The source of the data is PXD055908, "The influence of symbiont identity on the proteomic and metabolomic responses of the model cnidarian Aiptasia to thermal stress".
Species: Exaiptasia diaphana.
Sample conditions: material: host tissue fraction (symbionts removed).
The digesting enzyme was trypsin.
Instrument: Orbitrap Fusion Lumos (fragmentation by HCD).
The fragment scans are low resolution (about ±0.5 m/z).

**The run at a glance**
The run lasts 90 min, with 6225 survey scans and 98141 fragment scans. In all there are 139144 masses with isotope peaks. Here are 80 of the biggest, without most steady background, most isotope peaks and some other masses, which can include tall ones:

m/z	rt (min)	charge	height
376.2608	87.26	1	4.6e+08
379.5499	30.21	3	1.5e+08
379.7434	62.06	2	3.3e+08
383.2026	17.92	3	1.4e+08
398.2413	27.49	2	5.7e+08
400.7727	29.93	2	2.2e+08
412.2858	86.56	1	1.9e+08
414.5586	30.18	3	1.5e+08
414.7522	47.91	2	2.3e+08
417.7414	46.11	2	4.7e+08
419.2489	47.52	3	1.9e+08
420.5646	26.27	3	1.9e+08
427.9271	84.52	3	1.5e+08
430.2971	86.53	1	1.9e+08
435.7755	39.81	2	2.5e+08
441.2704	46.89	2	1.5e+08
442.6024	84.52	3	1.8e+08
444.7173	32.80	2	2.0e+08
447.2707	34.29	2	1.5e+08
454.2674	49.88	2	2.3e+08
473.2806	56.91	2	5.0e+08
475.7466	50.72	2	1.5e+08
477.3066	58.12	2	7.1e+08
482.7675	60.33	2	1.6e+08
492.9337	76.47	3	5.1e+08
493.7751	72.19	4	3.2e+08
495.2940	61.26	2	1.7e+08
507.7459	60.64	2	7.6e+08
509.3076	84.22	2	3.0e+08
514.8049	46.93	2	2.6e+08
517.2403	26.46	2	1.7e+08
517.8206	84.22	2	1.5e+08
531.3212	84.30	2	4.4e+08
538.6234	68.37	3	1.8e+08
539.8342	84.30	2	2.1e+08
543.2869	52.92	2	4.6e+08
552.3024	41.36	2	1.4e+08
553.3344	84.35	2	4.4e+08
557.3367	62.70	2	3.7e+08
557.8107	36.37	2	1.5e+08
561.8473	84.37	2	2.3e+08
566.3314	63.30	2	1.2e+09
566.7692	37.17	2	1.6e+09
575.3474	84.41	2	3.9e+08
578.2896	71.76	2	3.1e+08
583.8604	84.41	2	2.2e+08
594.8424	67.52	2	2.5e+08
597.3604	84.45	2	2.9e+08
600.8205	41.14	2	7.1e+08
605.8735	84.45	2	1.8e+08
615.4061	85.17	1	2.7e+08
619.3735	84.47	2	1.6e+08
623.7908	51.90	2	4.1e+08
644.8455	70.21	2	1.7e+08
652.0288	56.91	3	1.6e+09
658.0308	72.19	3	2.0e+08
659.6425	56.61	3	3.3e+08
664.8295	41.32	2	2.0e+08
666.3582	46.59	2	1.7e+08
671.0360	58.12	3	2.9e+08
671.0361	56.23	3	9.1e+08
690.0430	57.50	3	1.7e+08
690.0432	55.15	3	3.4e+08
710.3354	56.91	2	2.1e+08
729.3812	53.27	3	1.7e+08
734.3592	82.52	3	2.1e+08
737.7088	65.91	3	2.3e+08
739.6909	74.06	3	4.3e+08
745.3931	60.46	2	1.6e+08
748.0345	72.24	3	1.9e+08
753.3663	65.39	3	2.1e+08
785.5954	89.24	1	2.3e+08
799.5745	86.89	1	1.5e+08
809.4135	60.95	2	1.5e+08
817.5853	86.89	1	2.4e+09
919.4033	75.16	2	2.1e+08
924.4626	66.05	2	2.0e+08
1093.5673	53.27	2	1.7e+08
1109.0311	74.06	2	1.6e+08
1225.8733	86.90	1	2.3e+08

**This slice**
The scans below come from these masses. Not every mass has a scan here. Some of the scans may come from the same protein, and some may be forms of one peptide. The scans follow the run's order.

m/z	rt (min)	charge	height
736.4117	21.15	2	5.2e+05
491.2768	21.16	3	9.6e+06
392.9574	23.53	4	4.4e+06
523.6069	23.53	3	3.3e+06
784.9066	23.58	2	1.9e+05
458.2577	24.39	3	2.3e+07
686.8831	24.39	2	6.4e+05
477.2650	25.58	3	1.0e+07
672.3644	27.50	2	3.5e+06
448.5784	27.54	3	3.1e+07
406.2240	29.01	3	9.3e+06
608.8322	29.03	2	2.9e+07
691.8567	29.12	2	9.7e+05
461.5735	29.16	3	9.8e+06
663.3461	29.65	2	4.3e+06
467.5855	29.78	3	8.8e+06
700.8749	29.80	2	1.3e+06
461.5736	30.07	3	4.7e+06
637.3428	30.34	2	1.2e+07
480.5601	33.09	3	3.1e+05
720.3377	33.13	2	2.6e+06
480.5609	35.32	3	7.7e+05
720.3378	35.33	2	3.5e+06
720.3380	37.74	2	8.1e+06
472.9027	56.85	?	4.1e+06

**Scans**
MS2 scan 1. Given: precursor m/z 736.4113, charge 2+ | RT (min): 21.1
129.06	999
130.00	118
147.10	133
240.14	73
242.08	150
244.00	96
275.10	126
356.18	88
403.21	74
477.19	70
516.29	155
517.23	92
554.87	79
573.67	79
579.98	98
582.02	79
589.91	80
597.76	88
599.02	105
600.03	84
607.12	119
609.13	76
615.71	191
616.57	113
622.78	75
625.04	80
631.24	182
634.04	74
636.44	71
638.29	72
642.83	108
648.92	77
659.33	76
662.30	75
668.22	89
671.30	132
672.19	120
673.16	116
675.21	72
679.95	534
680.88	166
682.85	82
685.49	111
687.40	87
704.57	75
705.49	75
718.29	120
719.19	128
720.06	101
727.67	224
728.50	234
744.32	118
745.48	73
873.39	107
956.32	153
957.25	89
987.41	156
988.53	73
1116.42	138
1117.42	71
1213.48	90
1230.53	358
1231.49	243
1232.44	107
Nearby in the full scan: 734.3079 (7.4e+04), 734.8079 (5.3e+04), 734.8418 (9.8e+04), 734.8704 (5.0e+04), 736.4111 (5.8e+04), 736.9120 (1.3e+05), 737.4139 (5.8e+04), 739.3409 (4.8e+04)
Putative IDs:
* IKNENELDLQKK, very high, 99%
Fragment ions:
147.10 → y1
275.10 → y2
403.21 → y3
516.29 → y4
631.24 → y5
744.32 → y6
873.39 → y7
987.41 → y8
1116.42 → y9
1230.53 → y10
615.71 → y10^2+
679.95 → y11^2+
242.08 → b2
356.18 → b3
956.32 → b8
129.06 → y1-H2O
1213.48 → y10-NH3
745.48 → y6 M+1
957.25 → b8 M+1
988.53 → y8 M+1
1117.42 → y9 M+1
1231.49 → y10 M+1

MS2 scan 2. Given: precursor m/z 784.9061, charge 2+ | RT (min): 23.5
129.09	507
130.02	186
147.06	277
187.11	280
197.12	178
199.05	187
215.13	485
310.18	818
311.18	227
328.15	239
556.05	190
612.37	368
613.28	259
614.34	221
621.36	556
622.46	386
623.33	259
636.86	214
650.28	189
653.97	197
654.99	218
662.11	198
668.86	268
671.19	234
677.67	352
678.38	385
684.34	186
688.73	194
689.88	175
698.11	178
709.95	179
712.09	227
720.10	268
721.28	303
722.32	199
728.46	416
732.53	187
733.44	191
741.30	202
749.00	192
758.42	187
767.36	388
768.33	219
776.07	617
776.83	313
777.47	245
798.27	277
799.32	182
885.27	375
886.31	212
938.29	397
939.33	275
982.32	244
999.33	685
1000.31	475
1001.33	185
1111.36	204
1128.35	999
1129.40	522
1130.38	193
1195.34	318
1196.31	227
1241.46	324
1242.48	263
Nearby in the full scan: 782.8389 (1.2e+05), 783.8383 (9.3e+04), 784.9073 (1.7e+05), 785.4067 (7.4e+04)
Putative IDs:
* LTIIENSGEGHRDK, very high, 99%
Fragment ions:
147.06 → y1
741.30 → y6
798.27 → y7
885.27 → y8
999.33 → y9
1128.35 → y10
1241.46 → y11
621.36 → y11^2+
677.67 → y12^2+
728.46 → y13^2+
215.13 → b2
328.15 → b3
684.34 → b6
129.09 → y1-H2O
982.32 → y9-NH3
1111.36 → y10-NH3
668.86 → y12-H2O^2+
197.12 → b2-H2O
310.18 → b3-H2O
187.11 → a2
612.37 → y5 or y11-H2O^2+
776.07 → prec-H2O^2+
799.32 → y7 M+1
886.31 → y8 M+1
1000.31 → y9 M+1
1129.40 → y10 M+1
1242.48 → y11 M+1

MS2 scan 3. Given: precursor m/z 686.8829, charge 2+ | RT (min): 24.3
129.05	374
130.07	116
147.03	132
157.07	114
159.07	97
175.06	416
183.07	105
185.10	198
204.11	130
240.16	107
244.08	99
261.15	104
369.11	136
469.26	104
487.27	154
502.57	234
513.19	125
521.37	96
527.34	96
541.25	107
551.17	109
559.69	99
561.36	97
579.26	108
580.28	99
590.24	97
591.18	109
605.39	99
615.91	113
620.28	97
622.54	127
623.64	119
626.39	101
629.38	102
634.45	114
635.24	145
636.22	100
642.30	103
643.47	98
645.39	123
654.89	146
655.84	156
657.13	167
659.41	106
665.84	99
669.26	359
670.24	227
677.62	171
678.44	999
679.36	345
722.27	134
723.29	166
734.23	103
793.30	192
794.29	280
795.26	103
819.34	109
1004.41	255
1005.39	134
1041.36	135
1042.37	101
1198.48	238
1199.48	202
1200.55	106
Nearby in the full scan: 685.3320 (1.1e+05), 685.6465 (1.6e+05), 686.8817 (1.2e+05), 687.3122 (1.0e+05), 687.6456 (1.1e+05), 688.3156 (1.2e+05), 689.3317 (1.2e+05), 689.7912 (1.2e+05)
Putative IDs:
* RAEMKIRPENK selected as M+1, high, 85%
* none of these, very low, 15%
Fragment ions:
147.03 → y1
261.15 → y2
487.27 → y4
244.08 → y2-NH3
469.26 → y4-H2O
129.05 → a1 or y1-H2O
677.62 → prec-H2O^2+

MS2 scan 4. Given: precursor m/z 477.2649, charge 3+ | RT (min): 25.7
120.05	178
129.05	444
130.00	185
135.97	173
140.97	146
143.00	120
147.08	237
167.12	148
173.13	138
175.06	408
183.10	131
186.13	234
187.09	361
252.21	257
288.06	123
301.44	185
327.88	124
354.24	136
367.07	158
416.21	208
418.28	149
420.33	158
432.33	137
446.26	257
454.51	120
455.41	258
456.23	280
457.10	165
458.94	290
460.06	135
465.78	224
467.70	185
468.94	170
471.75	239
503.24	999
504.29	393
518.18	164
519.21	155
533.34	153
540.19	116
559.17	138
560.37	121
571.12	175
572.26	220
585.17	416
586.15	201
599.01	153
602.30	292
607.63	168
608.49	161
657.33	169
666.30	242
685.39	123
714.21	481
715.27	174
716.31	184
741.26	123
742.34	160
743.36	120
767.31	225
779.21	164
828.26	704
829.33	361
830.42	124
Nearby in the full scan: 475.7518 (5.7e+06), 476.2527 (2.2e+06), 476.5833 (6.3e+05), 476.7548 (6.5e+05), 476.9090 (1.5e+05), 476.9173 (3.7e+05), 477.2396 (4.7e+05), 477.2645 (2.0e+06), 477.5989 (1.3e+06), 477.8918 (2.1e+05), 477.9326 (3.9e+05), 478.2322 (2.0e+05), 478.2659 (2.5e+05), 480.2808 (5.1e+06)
Putative IDs:
* RLE(+57.02)EENVSLKR, very low, 35%
* (+57.02)-RLEEENVSLKR, very low, 30%
* none of these, very low, 35%
These differ only in where the modification sits.
Fragment ions for the first candidate:
175.06 → y1
416.21 → y3
503.24 → y4
602.30 → y5
716.31 → y6
456.23 → b3
585.17 → b4
714.21 → b5
828.26 → b6
129.05 → a1
504.29 → y4 M+1
586.15 → b4 M+1
715.27 → b5 M+1
829.33 → b6 M+1

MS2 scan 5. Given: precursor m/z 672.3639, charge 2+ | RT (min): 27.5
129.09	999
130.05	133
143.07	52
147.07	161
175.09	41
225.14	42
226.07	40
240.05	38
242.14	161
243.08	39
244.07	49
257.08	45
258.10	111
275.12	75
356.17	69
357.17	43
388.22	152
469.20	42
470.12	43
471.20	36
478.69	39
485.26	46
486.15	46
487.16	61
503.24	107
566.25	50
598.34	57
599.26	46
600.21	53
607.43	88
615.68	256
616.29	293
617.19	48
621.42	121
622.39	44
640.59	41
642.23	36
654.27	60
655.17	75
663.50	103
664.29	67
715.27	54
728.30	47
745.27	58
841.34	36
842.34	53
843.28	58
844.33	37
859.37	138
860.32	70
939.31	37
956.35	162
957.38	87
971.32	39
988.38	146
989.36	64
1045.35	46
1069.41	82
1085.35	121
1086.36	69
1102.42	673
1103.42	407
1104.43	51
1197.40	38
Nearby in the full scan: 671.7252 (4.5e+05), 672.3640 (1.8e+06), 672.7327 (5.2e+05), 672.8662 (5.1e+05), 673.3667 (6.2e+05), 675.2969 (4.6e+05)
Against scan 1, this peptide measures about 128.09 Da lighter. Shared peaks include scan 1's b2, b3, b8 and y1. Moved by the same mass: scan 1's y3 to 275.12 (y2 here), y4 to 388.22 (y3 here), y5 to 503.24 (y4 here), y6 to 616.29 (y5 here), y7 to 745.27 (y6 here).
Putative IDs:
* IKNENELDLQK, very high, 99%
Fragment ions:
147.07 → y1
275.12 → y2
388.22 → y3
503.24 → y4
616.29 → y5
745.27 → y6
859.37 → y7
988.38 → y8
1102.42 → y9
615.68 → y10^2+
242.14 → b2
356.17 → b3
956.35 → b8
1069.41 → b9
1197.40 → b10
129.09 → y1-H2O
257.08 → y2-H2O
258.10 → y2-NH3
598.34 → y5-H2O
842.34 → y7-NH3
971.32 → y8-NH3
1085.35 → y9-NH3
225.14 → b2-NH3
939.31 → b8-NH3
663.50 → prec-H2O^2+
617.19 → y5 M+1
860.32 → y7 M+1
957.38 → b8 M+1
989.36 → y8 M+1
1086.36 → y9-NH3 M+1
1103.42 → y9 M+1

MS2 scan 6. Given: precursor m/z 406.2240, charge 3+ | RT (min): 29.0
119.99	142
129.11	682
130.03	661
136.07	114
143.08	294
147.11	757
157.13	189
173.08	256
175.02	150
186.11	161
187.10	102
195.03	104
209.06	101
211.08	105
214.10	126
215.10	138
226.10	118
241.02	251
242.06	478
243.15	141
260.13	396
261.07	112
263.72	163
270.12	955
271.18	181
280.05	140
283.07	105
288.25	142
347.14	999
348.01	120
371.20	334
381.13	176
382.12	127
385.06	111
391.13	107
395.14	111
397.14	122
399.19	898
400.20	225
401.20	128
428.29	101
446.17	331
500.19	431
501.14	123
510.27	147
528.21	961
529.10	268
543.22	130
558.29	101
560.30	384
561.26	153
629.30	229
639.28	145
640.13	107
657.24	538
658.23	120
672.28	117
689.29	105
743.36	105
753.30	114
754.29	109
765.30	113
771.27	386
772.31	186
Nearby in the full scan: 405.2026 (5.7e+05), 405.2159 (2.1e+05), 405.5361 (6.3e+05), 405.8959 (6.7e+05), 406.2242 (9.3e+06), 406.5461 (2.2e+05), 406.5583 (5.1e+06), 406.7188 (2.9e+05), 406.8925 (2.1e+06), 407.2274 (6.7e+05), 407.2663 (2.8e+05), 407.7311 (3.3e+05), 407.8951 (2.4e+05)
Putative IDs:
* RLEEENVSLK, very high, 99%
Fragment ions:
147.11 → y1
260.13 → y2
347.14 → y3
446.17 → y4
560.30 → y5
689.29 → y6
270.12 → b2
399.19 → b3
528.21 → b4
657.24 → b5
771.27 → b6
381.13 → b3-H2O
639.28 → b5-H2O
753.30 → b6-H2O
371.20 → a3
129.11 → a1 or y1-H2O
242.06 → a2 or y2-H2O
400.20 → b3 M+1
529.10 → b4 M+1
561.26 → y5 M+1
658.23 → b5 M+1
772.31 → b6 M+1

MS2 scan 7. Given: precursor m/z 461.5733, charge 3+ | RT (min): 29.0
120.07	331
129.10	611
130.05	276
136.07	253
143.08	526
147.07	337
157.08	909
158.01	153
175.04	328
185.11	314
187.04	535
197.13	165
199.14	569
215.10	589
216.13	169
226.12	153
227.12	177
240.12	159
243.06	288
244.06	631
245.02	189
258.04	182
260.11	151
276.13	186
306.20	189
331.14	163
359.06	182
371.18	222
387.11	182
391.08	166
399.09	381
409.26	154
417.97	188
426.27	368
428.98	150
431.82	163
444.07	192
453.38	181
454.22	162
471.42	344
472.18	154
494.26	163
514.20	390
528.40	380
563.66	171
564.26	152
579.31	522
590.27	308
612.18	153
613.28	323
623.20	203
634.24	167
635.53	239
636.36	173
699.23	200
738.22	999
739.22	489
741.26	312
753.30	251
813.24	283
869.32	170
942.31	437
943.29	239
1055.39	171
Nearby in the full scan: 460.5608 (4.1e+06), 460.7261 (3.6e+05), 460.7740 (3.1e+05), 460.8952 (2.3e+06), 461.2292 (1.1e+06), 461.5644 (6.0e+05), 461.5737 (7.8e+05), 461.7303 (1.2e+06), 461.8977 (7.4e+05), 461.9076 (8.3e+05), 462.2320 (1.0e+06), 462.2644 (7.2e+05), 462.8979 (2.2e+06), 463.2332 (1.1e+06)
Against scan 2, this peptide measures about 186.10 Da lighter. The peaks in common include scan 2's b2. Moved by the same mass: that scan's y7 to 612.18 (y5 here), y8 to 699.23 (y6 here), y9 to 813.24 (y7 here), y10 to 942.31 (y8 here), y11 to 1055.39 (y9 here).
Putative IDs:
* LTIIENSGEGH(+57.02)R, moderate, 75%
* none of these, very low, 25%
Fragment ions:
175.04 → y1
185.11 → y2^2+
426.27 → y3
612.18 → y5
699.23 → y6
813.24 → y7
942.31 → y8
471.42 → y8^2+
1055.39 → y9
528.40 → y9^2+
635.53 → y11^2+
215.10 → b2
157.08 → y1-H2O
197.13 → b2-H2O
187.04 → a2
943.29 → y8 M+1

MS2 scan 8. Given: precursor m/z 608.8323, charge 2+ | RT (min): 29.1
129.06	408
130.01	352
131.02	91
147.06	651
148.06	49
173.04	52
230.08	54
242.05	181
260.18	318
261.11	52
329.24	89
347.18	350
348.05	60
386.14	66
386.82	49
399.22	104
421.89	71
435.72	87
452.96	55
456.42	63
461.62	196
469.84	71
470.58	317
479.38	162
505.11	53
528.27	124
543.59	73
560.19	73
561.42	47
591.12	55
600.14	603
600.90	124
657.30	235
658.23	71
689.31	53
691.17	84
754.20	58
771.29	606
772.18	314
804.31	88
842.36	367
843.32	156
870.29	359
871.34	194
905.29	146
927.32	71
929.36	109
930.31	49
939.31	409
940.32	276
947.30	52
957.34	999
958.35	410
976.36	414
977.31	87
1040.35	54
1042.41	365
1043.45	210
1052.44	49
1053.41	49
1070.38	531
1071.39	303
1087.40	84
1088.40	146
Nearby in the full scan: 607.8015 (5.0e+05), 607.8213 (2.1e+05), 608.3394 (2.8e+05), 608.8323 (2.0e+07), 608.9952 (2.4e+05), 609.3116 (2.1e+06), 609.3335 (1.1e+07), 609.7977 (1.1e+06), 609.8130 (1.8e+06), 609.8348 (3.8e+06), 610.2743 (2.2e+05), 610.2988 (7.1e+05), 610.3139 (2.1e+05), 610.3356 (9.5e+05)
The same neutral mass as scan 6, in a different charge state and at about the same time. Recurring here: that scan's b4, b5, b6, y1, y2, y3, y5 and y6.
Putative IDs:
* RLEEENVSLK, very high, 99%
Fragment ions:
147.06 → y1
260.18 → y2
347.18 → y3
560.19 → y5
689.31 → y6
947.30 → y8
399.22 → b3
528.27 → b4
657.30 → b5
771.29 → b6
386.14 → b6^2+
870.29 → b7
435.72 → b7^2+
957.34 → b8
479.38 → b8^2+
1070.38 → b9
929.36 → y8-H2O
754.20 → b6-NH3
1052.44 → b9-H2O
129.06 → a1
242.05 → a2 or y2-H2O
329.24 → b5^2+ or y3-H2O
600.14 → prec-H2O^2+
658.23 → b5 M+1
772.18 → b6 M+1
871.34 → b7 M+1
958.35 → b8 M+1
1071.39 → b9 M+1

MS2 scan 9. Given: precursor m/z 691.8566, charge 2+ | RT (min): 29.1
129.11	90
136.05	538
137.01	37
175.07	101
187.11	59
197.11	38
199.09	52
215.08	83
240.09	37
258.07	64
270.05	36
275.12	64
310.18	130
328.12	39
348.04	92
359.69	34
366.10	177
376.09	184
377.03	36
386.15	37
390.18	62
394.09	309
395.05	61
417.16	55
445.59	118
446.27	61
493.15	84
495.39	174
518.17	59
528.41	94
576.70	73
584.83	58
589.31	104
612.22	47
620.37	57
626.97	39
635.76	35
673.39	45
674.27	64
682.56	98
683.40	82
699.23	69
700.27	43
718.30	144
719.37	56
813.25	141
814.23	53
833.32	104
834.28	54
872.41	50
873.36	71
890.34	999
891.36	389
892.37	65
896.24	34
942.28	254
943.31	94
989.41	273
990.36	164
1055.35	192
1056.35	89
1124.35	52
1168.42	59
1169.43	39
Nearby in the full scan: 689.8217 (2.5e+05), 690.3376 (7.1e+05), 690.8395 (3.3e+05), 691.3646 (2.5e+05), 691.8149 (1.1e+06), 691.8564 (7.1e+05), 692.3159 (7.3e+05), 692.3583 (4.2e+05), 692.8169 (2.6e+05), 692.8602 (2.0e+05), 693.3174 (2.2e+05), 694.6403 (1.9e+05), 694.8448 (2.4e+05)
Against scan 2, the neutral mass is about 186.10 Da lighter. The peaks in common include that scan's b2 and b3. Shifted by that mass: that scan's y7 to 612.22 (y5 here), y8 to 699.23 (y6 here), y9 to 813.25 (y7 here), y10 to 942.28 (y8 here), y11 to 1055.35 (y9 here).
Putative IDs:
* LTIIENSGEGH(+57.02)R, low, 50%
* LTIIENSGE(+57.02)GHR, very low, 20%
* none of these, very low, 30%
These differ only in where the modification sits.
Fragment ions for the first candidate:
175.07 → y1
612.22 → y5
699.23 → y6
813.25 → y7
942.28 → y8
1055.35 → y9
528.41 → y9^2+
1168.42 → y10
584.83 → y10^2+
215.08 → b2
328.12 → b3
197.11 → b2-H2O
310.18 → b3-H2O
187.11 → a2
682.56 → prec-H2O^2+
814.23 → y7 M+1
943.31 → y8 M+1
1056.35 → y9 M+1
1169.43 → y10 M+1

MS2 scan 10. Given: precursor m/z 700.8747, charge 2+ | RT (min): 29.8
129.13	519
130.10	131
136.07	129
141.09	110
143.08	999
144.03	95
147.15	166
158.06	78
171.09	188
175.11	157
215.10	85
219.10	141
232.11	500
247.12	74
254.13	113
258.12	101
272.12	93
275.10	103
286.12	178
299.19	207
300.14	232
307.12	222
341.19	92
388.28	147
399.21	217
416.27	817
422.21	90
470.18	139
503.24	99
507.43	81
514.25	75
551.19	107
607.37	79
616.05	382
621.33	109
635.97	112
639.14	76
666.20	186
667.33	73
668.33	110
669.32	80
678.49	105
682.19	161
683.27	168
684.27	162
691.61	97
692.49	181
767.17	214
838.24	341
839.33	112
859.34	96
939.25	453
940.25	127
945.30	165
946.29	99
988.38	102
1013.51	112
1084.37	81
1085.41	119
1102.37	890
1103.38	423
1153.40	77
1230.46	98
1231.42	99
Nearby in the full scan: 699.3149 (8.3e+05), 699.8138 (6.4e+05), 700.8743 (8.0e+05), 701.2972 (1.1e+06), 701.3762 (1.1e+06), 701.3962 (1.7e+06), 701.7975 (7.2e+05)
Against scan 5, the neutral mass is about 57.02 Da heavier. The peaks in common include scan 5's y1, y2, y3, y4, y7, y8, y9 and y10^2+. Moved by the same mass: that scan's b2 to 299.19, b8 to 1013.51.
Putative IDs:
* (+57.02)-IKNENELDLQK, high, 85%
* none of these, very low, 15%
Fragment ions:
147.15 → y1
275.10 → y2
388.28 → y3
503.24 → y4
859.34 → y7
988.38 → y8
1102.37 → y9
616.05 → y10^2+
171.09 → b1
299.19 → b2
1013.51 → b8
507.43 → b8^2+
129.13 → y1-H2O
258.12 → y2-NH3
143.08 → a1
514.25 → a4
1103.38 → y9 M+1

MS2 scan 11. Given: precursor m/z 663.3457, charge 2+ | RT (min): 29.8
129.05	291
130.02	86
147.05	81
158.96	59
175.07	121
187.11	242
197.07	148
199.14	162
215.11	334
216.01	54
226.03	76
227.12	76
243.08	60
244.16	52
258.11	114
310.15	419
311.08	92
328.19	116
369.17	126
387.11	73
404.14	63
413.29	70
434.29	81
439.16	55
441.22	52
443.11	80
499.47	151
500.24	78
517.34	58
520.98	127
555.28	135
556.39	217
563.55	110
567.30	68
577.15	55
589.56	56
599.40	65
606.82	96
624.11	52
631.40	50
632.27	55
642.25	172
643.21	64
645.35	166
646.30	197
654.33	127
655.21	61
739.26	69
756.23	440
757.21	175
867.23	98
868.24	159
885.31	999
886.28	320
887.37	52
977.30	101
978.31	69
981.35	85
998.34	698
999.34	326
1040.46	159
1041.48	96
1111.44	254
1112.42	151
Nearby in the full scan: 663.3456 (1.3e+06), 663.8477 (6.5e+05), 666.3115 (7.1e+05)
Compared with scan 2, this peptide measures about 243.12 Da lighter. Shared peaks include that scan's b2 and b3. Shifted by that mass: scan 2's b6 to 441.22 (b4 here), y7 to 555.28 (y5 here), y8 to 642.25 (y6 here), y9 to 756.23 (y7 here), y10 to 885.31 (y8 here).
Putative IDs:
* LTIIENSGEGHR, very high, 99%
Fragment ions:
175.07 → y1
369.17 → y3
555.28 → y5
642.25 → y6
756.23 → y7
885.31 → y8
443.11 → y8^2+
998.34 → y9
1111.44 → y10
556.39 → y10^2+
606.82 → y11^2+
215.11 → b2
328.19 → b3
441.22 → b4
739.26 → y7-NH3
867.23 → y8-H2O
868.24 → y8-NH3
434.29 → y8-H2O^2+
981.35 → y9-NH3
197.07 → b2-H2O
310.15 → b3-H2O
187.11 → a2
413.29 → a4
654.33 → prec-H2O^2+
643.21 → y6 M+1
757.21 → y7 M+1
886.28 → y8 M+1
999.34 → y9 M+1
1112.42 → y10 M+1

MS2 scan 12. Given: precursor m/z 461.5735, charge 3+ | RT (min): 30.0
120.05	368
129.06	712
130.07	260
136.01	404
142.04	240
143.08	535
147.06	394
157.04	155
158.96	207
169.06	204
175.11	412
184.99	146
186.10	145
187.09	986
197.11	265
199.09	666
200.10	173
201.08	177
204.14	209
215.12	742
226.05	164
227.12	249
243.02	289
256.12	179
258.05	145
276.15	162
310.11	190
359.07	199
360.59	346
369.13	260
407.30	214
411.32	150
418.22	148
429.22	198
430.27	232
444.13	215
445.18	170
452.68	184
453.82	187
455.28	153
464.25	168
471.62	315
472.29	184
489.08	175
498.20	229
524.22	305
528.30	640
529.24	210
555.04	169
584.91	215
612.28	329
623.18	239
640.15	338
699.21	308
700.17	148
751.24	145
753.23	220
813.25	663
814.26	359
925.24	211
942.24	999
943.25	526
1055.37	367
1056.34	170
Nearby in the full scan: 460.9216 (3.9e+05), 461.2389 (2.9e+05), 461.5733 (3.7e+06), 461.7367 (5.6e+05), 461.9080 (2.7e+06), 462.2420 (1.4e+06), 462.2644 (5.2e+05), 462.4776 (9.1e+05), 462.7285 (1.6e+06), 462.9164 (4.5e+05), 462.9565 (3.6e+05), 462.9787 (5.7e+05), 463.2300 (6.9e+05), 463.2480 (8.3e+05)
Putative IDs:
* LTIIENSGE(+57.02)GHR, low, 40%
* LTIIENSGEGH(+57.02)R, very low, 30%
* none of these, very low, 30%
These differ only in where the modification sits.
Fragment ions for the first candidate:
175.11 → y1
369.13 → y3
184.99 → y3^2+
555.04 → y4
612.28 → y5
699.21 → y6
813.25 → y7
407.30 → y7^2+
942.24 → y8
471.62 → y8^2+
1055.37 → y9
528.30 → y9^2+
584.91 → y10^2+
215.12 → b2
197.11 → b2-H2O
310.11 → b3-H2O
187.09 → a2
700.17 → y6 M+1
814.26 → y7 M+1
943.25 → y8 M+1
1056.34 → y9 M+1

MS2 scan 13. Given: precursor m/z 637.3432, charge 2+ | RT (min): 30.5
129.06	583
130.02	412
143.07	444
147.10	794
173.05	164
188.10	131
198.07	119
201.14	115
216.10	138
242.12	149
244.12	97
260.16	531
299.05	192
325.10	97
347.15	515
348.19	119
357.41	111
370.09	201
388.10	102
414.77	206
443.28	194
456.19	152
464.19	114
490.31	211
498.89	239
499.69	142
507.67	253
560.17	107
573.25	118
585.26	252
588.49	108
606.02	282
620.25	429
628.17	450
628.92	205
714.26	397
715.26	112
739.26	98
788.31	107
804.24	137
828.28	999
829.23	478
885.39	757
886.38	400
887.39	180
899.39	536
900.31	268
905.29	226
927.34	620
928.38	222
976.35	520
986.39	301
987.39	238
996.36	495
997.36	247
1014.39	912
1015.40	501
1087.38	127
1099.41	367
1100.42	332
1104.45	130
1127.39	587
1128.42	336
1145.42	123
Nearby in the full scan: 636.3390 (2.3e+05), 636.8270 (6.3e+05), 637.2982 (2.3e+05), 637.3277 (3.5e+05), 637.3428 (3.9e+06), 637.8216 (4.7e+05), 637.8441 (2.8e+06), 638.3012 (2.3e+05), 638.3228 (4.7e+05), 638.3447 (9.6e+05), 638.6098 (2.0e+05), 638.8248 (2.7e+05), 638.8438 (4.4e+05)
Relative to scan 6, this peptide measures about 57.02 Da heavier. The peaks in common include that scan's y1, y2, y3 and y5. Moved by the same mass: scan 6's b3 to 456.19, b4 to 585.26, b5 to 714.26, b6 to 828.28.
Putative IDs:
* RLE(+57.02)EENVSLK, low, 60%
* (+57.02)-RLEEENVSLK, very low, 10%
* none of these, very low, 30%
These differ only in where the modification sits.
Fragment ions for the first candidate:
147.10 → y1
260.16 → y2
347.15 → y3
560.17 → y5
456.19 → b3
585.26 → b4
714.26 → b5
828.28 → b6
414.77 → b6^2+
927.34 → b7
464.19 → b7^2+
1014.39 → b8
507.67 → b8^2+
1127.39 → b9
996.36 → b8-H2O
129.06 → a1
242.12 → a2 or y2-H2O
628.17 → prec-H2O^2+
715.26 → b5 M+1
829.23 → b6 M+1
928.38 → b7 M+1
1015.40 → b8 M+1
1128.42 → b9 M+1

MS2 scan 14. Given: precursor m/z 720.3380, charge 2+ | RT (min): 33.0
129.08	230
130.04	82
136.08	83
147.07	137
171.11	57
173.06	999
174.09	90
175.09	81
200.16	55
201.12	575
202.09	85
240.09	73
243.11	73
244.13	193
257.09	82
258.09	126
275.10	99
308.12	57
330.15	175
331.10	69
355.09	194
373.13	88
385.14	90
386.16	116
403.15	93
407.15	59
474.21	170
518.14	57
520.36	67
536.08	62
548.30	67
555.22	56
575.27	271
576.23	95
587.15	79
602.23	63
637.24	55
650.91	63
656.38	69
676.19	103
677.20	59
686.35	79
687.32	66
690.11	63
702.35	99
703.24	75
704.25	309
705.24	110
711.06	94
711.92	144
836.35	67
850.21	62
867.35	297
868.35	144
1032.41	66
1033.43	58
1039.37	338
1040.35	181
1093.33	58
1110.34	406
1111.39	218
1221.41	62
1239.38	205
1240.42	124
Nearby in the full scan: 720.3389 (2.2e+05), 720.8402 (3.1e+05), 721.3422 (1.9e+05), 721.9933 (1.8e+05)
Putative IDs:
* SLEAD(+57.02)YETAQQK, high, 90%
Fragment ions:
147.07 → y1
275.10 → y2
403.15 → y3
474.21 → y4
575.27 → y5
704.25 → y6
867.35 → y7
1039.37 → y8
520.36 → y8^2+
1110.34 → y9
1239.38 → y10
201.12 → b2
330.15 → b3
129.08 → y1-H2O
257.09 → y2-H2O
258.09 → y2-NH3
385.14 → y3-H2O
386.16 → y3-NH3
686.35 → y6-H2O
1093.33 → y9-NH3
1221.41 → y10-H2O
555.22 → b5-H2O
173.06 → a2
373.13 → a4
136.08 → immonium Y
576.23 → y5 M+1
705.24 → y6 M+1
868.35 → y7 M+1
1040.35 → y8 M+1
1111.39 → y9 M+1
1240.42 → y10 M+1

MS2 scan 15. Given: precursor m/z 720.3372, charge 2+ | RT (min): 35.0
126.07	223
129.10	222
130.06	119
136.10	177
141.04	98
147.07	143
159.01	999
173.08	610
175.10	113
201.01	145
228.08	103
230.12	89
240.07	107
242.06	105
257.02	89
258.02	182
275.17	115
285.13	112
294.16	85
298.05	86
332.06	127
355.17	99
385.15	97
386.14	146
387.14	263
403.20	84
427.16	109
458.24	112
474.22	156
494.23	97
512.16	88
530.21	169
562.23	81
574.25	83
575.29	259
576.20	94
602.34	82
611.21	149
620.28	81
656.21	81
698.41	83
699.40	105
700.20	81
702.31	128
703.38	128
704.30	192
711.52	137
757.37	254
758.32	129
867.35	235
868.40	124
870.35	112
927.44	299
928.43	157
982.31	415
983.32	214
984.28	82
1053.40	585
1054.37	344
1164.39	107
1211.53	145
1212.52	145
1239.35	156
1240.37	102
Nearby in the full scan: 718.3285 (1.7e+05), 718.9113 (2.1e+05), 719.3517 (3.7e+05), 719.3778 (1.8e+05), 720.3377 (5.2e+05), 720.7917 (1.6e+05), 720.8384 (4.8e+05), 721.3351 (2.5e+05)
The same precursor as scan 14, but 2 min later. A modification may sit on another residue here, which would move the fragments between the two sites. Recurring here: that scan's y1, y2, y3, y4, y5, y6, y7 and y10.
Putative IDs:
* SLE(+57.02)ADYETAQQK, high, 85%
* none of these, very low, 15%
Fragment ions:
147.07 → y1
275.17 → y2
403.20 → y3
474.22 → y4
575.29 → y5
704.30 → y6
867.35 → y7
982.31 → y8
1053.40 → y9
1239.35 → y10
620.28 → y10^2+
201.01 → b2
387.14 → b3
458.24 → b4
257.02 → y2-H2O
385.15 → y3-H2O
386.14 → y3-NH3
173.08 → a2
711.52 → prec-H2O^2+
136.10 → immonium Y
576.20 → y5 M+1
868.40 → y7 M+1
983.32 → y8 M+1
1054.37 → y9 M+1
1240.37 → y10 M+1

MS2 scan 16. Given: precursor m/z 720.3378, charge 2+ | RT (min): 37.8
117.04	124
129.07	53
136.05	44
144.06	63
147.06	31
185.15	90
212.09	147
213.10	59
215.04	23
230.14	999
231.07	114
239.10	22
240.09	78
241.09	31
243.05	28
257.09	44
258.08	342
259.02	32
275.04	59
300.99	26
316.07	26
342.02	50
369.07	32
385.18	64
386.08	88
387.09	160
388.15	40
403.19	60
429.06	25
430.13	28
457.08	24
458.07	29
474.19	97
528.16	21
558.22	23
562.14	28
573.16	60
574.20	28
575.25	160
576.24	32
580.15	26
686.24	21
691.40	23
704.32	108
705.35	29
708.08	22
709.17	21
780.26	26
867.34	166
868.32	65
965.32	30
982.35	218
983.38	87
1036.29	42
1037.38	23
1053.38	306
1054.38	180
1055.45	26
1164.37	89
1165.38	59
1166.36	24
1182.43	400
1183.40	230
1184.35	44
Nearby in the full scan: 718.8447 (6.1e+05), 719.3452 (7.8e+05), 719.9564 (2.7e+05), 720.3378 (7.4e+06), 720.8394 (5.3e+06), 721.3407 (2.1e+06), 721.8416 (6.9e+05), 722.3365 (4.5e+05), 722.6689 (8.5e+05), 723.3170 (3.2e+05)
Same precursor as scan 14, but 5 min later. A modification may sit on another residue here, which would move the fragments between the two sites. Shared peaks include that scan's y1, y2, y3, y4, y5, y6 and y7.
Putative IDs:
* (+57.02)-SLEADYETAQQK, moderate, 65%
* none of these, very low, 35%
Fragment ions:
147.06 → y1
275.04 → y2
403.19 → y3
474.19 → y4
575.25 → y5
704.32 → y6
867.34 → y7
982.35 → y8
1053.38 → y9
1182.43 → y10
258.08 → b2
387.09 → b3
458.07 → b4
573.16 → b5
1037.38 → b9
129.07 → y1-H2O
257.09 → y2-H2O
385.18 → y3-H2O
386.08 → y3-NH3
457.08 → y4-NH3
558.22 → y5-NH3
686.24 → y6-H2O
965.32 → y8-NH3
1036.29 → y9-NH3
1164.37 → y10-H2O
240.09 → b2-H2O
369.07 → b3-H2O
117.04 → a1
230.14 → a2
430.13 → a4
136.05 → immonium Y
388.15 → b3 M+1
574.20 → b5 M+1
576.24 → y5 M+1
705.35 → y6 M+1
868.32 → y7 M+1
983.38 → y8 M+1
1054.38 → y9 M+1
1183.40 → y10 M+1

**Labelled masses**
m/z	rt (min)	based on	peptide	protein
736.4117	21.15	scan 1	IKNENELDLQKK	Uncharacterized protein (A0A913WWE5)
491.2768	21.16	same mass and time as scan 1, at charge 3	IKNENELDLQKK	Uncharacterized protein (A0A913WWE5)
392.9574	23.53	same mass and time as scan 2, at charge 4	LTIIENSGEGHRDK	Uncharacterized protein (A0A913WWE5)
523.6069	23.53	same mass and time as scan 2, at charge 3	LTIIENSGEGHRDK	Uncharacterized protein (A0A913WWE5)
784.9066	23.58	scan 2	LTIIENSGEGHRDK	Uncharacterized protein (A0A913WWE5)
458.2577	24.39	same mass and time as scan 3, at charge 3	RAEMKIRPENK selected as M+1	-
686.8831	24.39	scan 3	RAEMKIRPENK selected as M+1	-
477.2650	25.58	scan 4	RLE(+57.02)EENVSLKR (only a guess)	Uncharacterized protein (A0A913WWE5), if the peptide is right
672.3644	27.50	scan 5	IKNENELDLQK	Uncharacterized protein (A0A913WWE5)
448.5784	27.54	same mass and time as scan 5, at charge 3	IKNENELDLQK	Uncharacterized protein (A0A913WWE5)
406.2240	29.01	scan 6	RLEEENVSLK	Uncharacterized protein (A0A913WWE5)
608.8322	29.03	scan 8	RLEEENVSLK	Uncharacterized protein (A0A913WWE5)
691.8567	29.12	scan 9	LTIIENSGEGH(+57.02)R (uncertain)	Uncharacterized protein (A0A913WWE5), if the peptide is right
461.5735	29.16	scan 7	LTIIENSGEGH(+57.02)R (uncertain)	Uncharacterized protein (A0A913WWE5), if the peptide is right
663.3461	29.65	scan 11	LTIIENSGEGHR	Uncharacterized protein (A0A913WWE5)
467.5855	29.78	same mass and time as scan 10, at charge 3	(+57.02)-IKNENELDLQK	Uncharacterized protein (A0A913WWE5)
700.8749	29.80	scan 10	(+57.02)-IKNENELDLQK	Uncharacterized protein (A0A913WWE5)
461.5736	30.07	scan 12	LTIIENSGE(+57.02)GHR (only a guess)	Uncharacterized protein (A0A913WWE5), if the peptide is right
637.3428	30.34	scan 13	RLE(+57.02)EENVSLK (uncertain)	Uncharacterized protein (A0A913WWE5), if the peptide is right
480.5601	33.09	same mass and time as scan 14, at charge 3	SLEAD(+57.02)YETAQQK	Uncharacterized protein (A0A913WWE5)
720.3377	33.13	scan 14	SLEAD(+57.02)YETAQQK	Uncharacterized protein (A0A913WWE5)
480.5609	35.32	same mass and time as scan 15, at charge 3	SLE(+57.02)ADYETAQQK	Uncharacterized protein (A0A913WWE5)
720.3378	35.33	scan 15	SLE(+57.02)ADYETAQQK	Uncharacterized protein (A0A913WWE5)
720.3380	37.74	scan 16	(+57.02)-SLEADYETAQQK (uncertain)	Uncharacterized protein (A0A913WWE5), if the peptide is right
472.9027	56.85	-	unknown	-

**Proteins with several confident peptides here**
- Scans 1, 2, 5, 6, 8, 10, 11, 14 and 15: 6 peptides of Uncharacterized protein (A0A913WWE5). These scans cover residues 1537-1548, 1563-1576, 1579-1588 and 1600-1611 of its 2825 residues. Scans 4, 7, 9, 12, 13 and 16 may belong here too.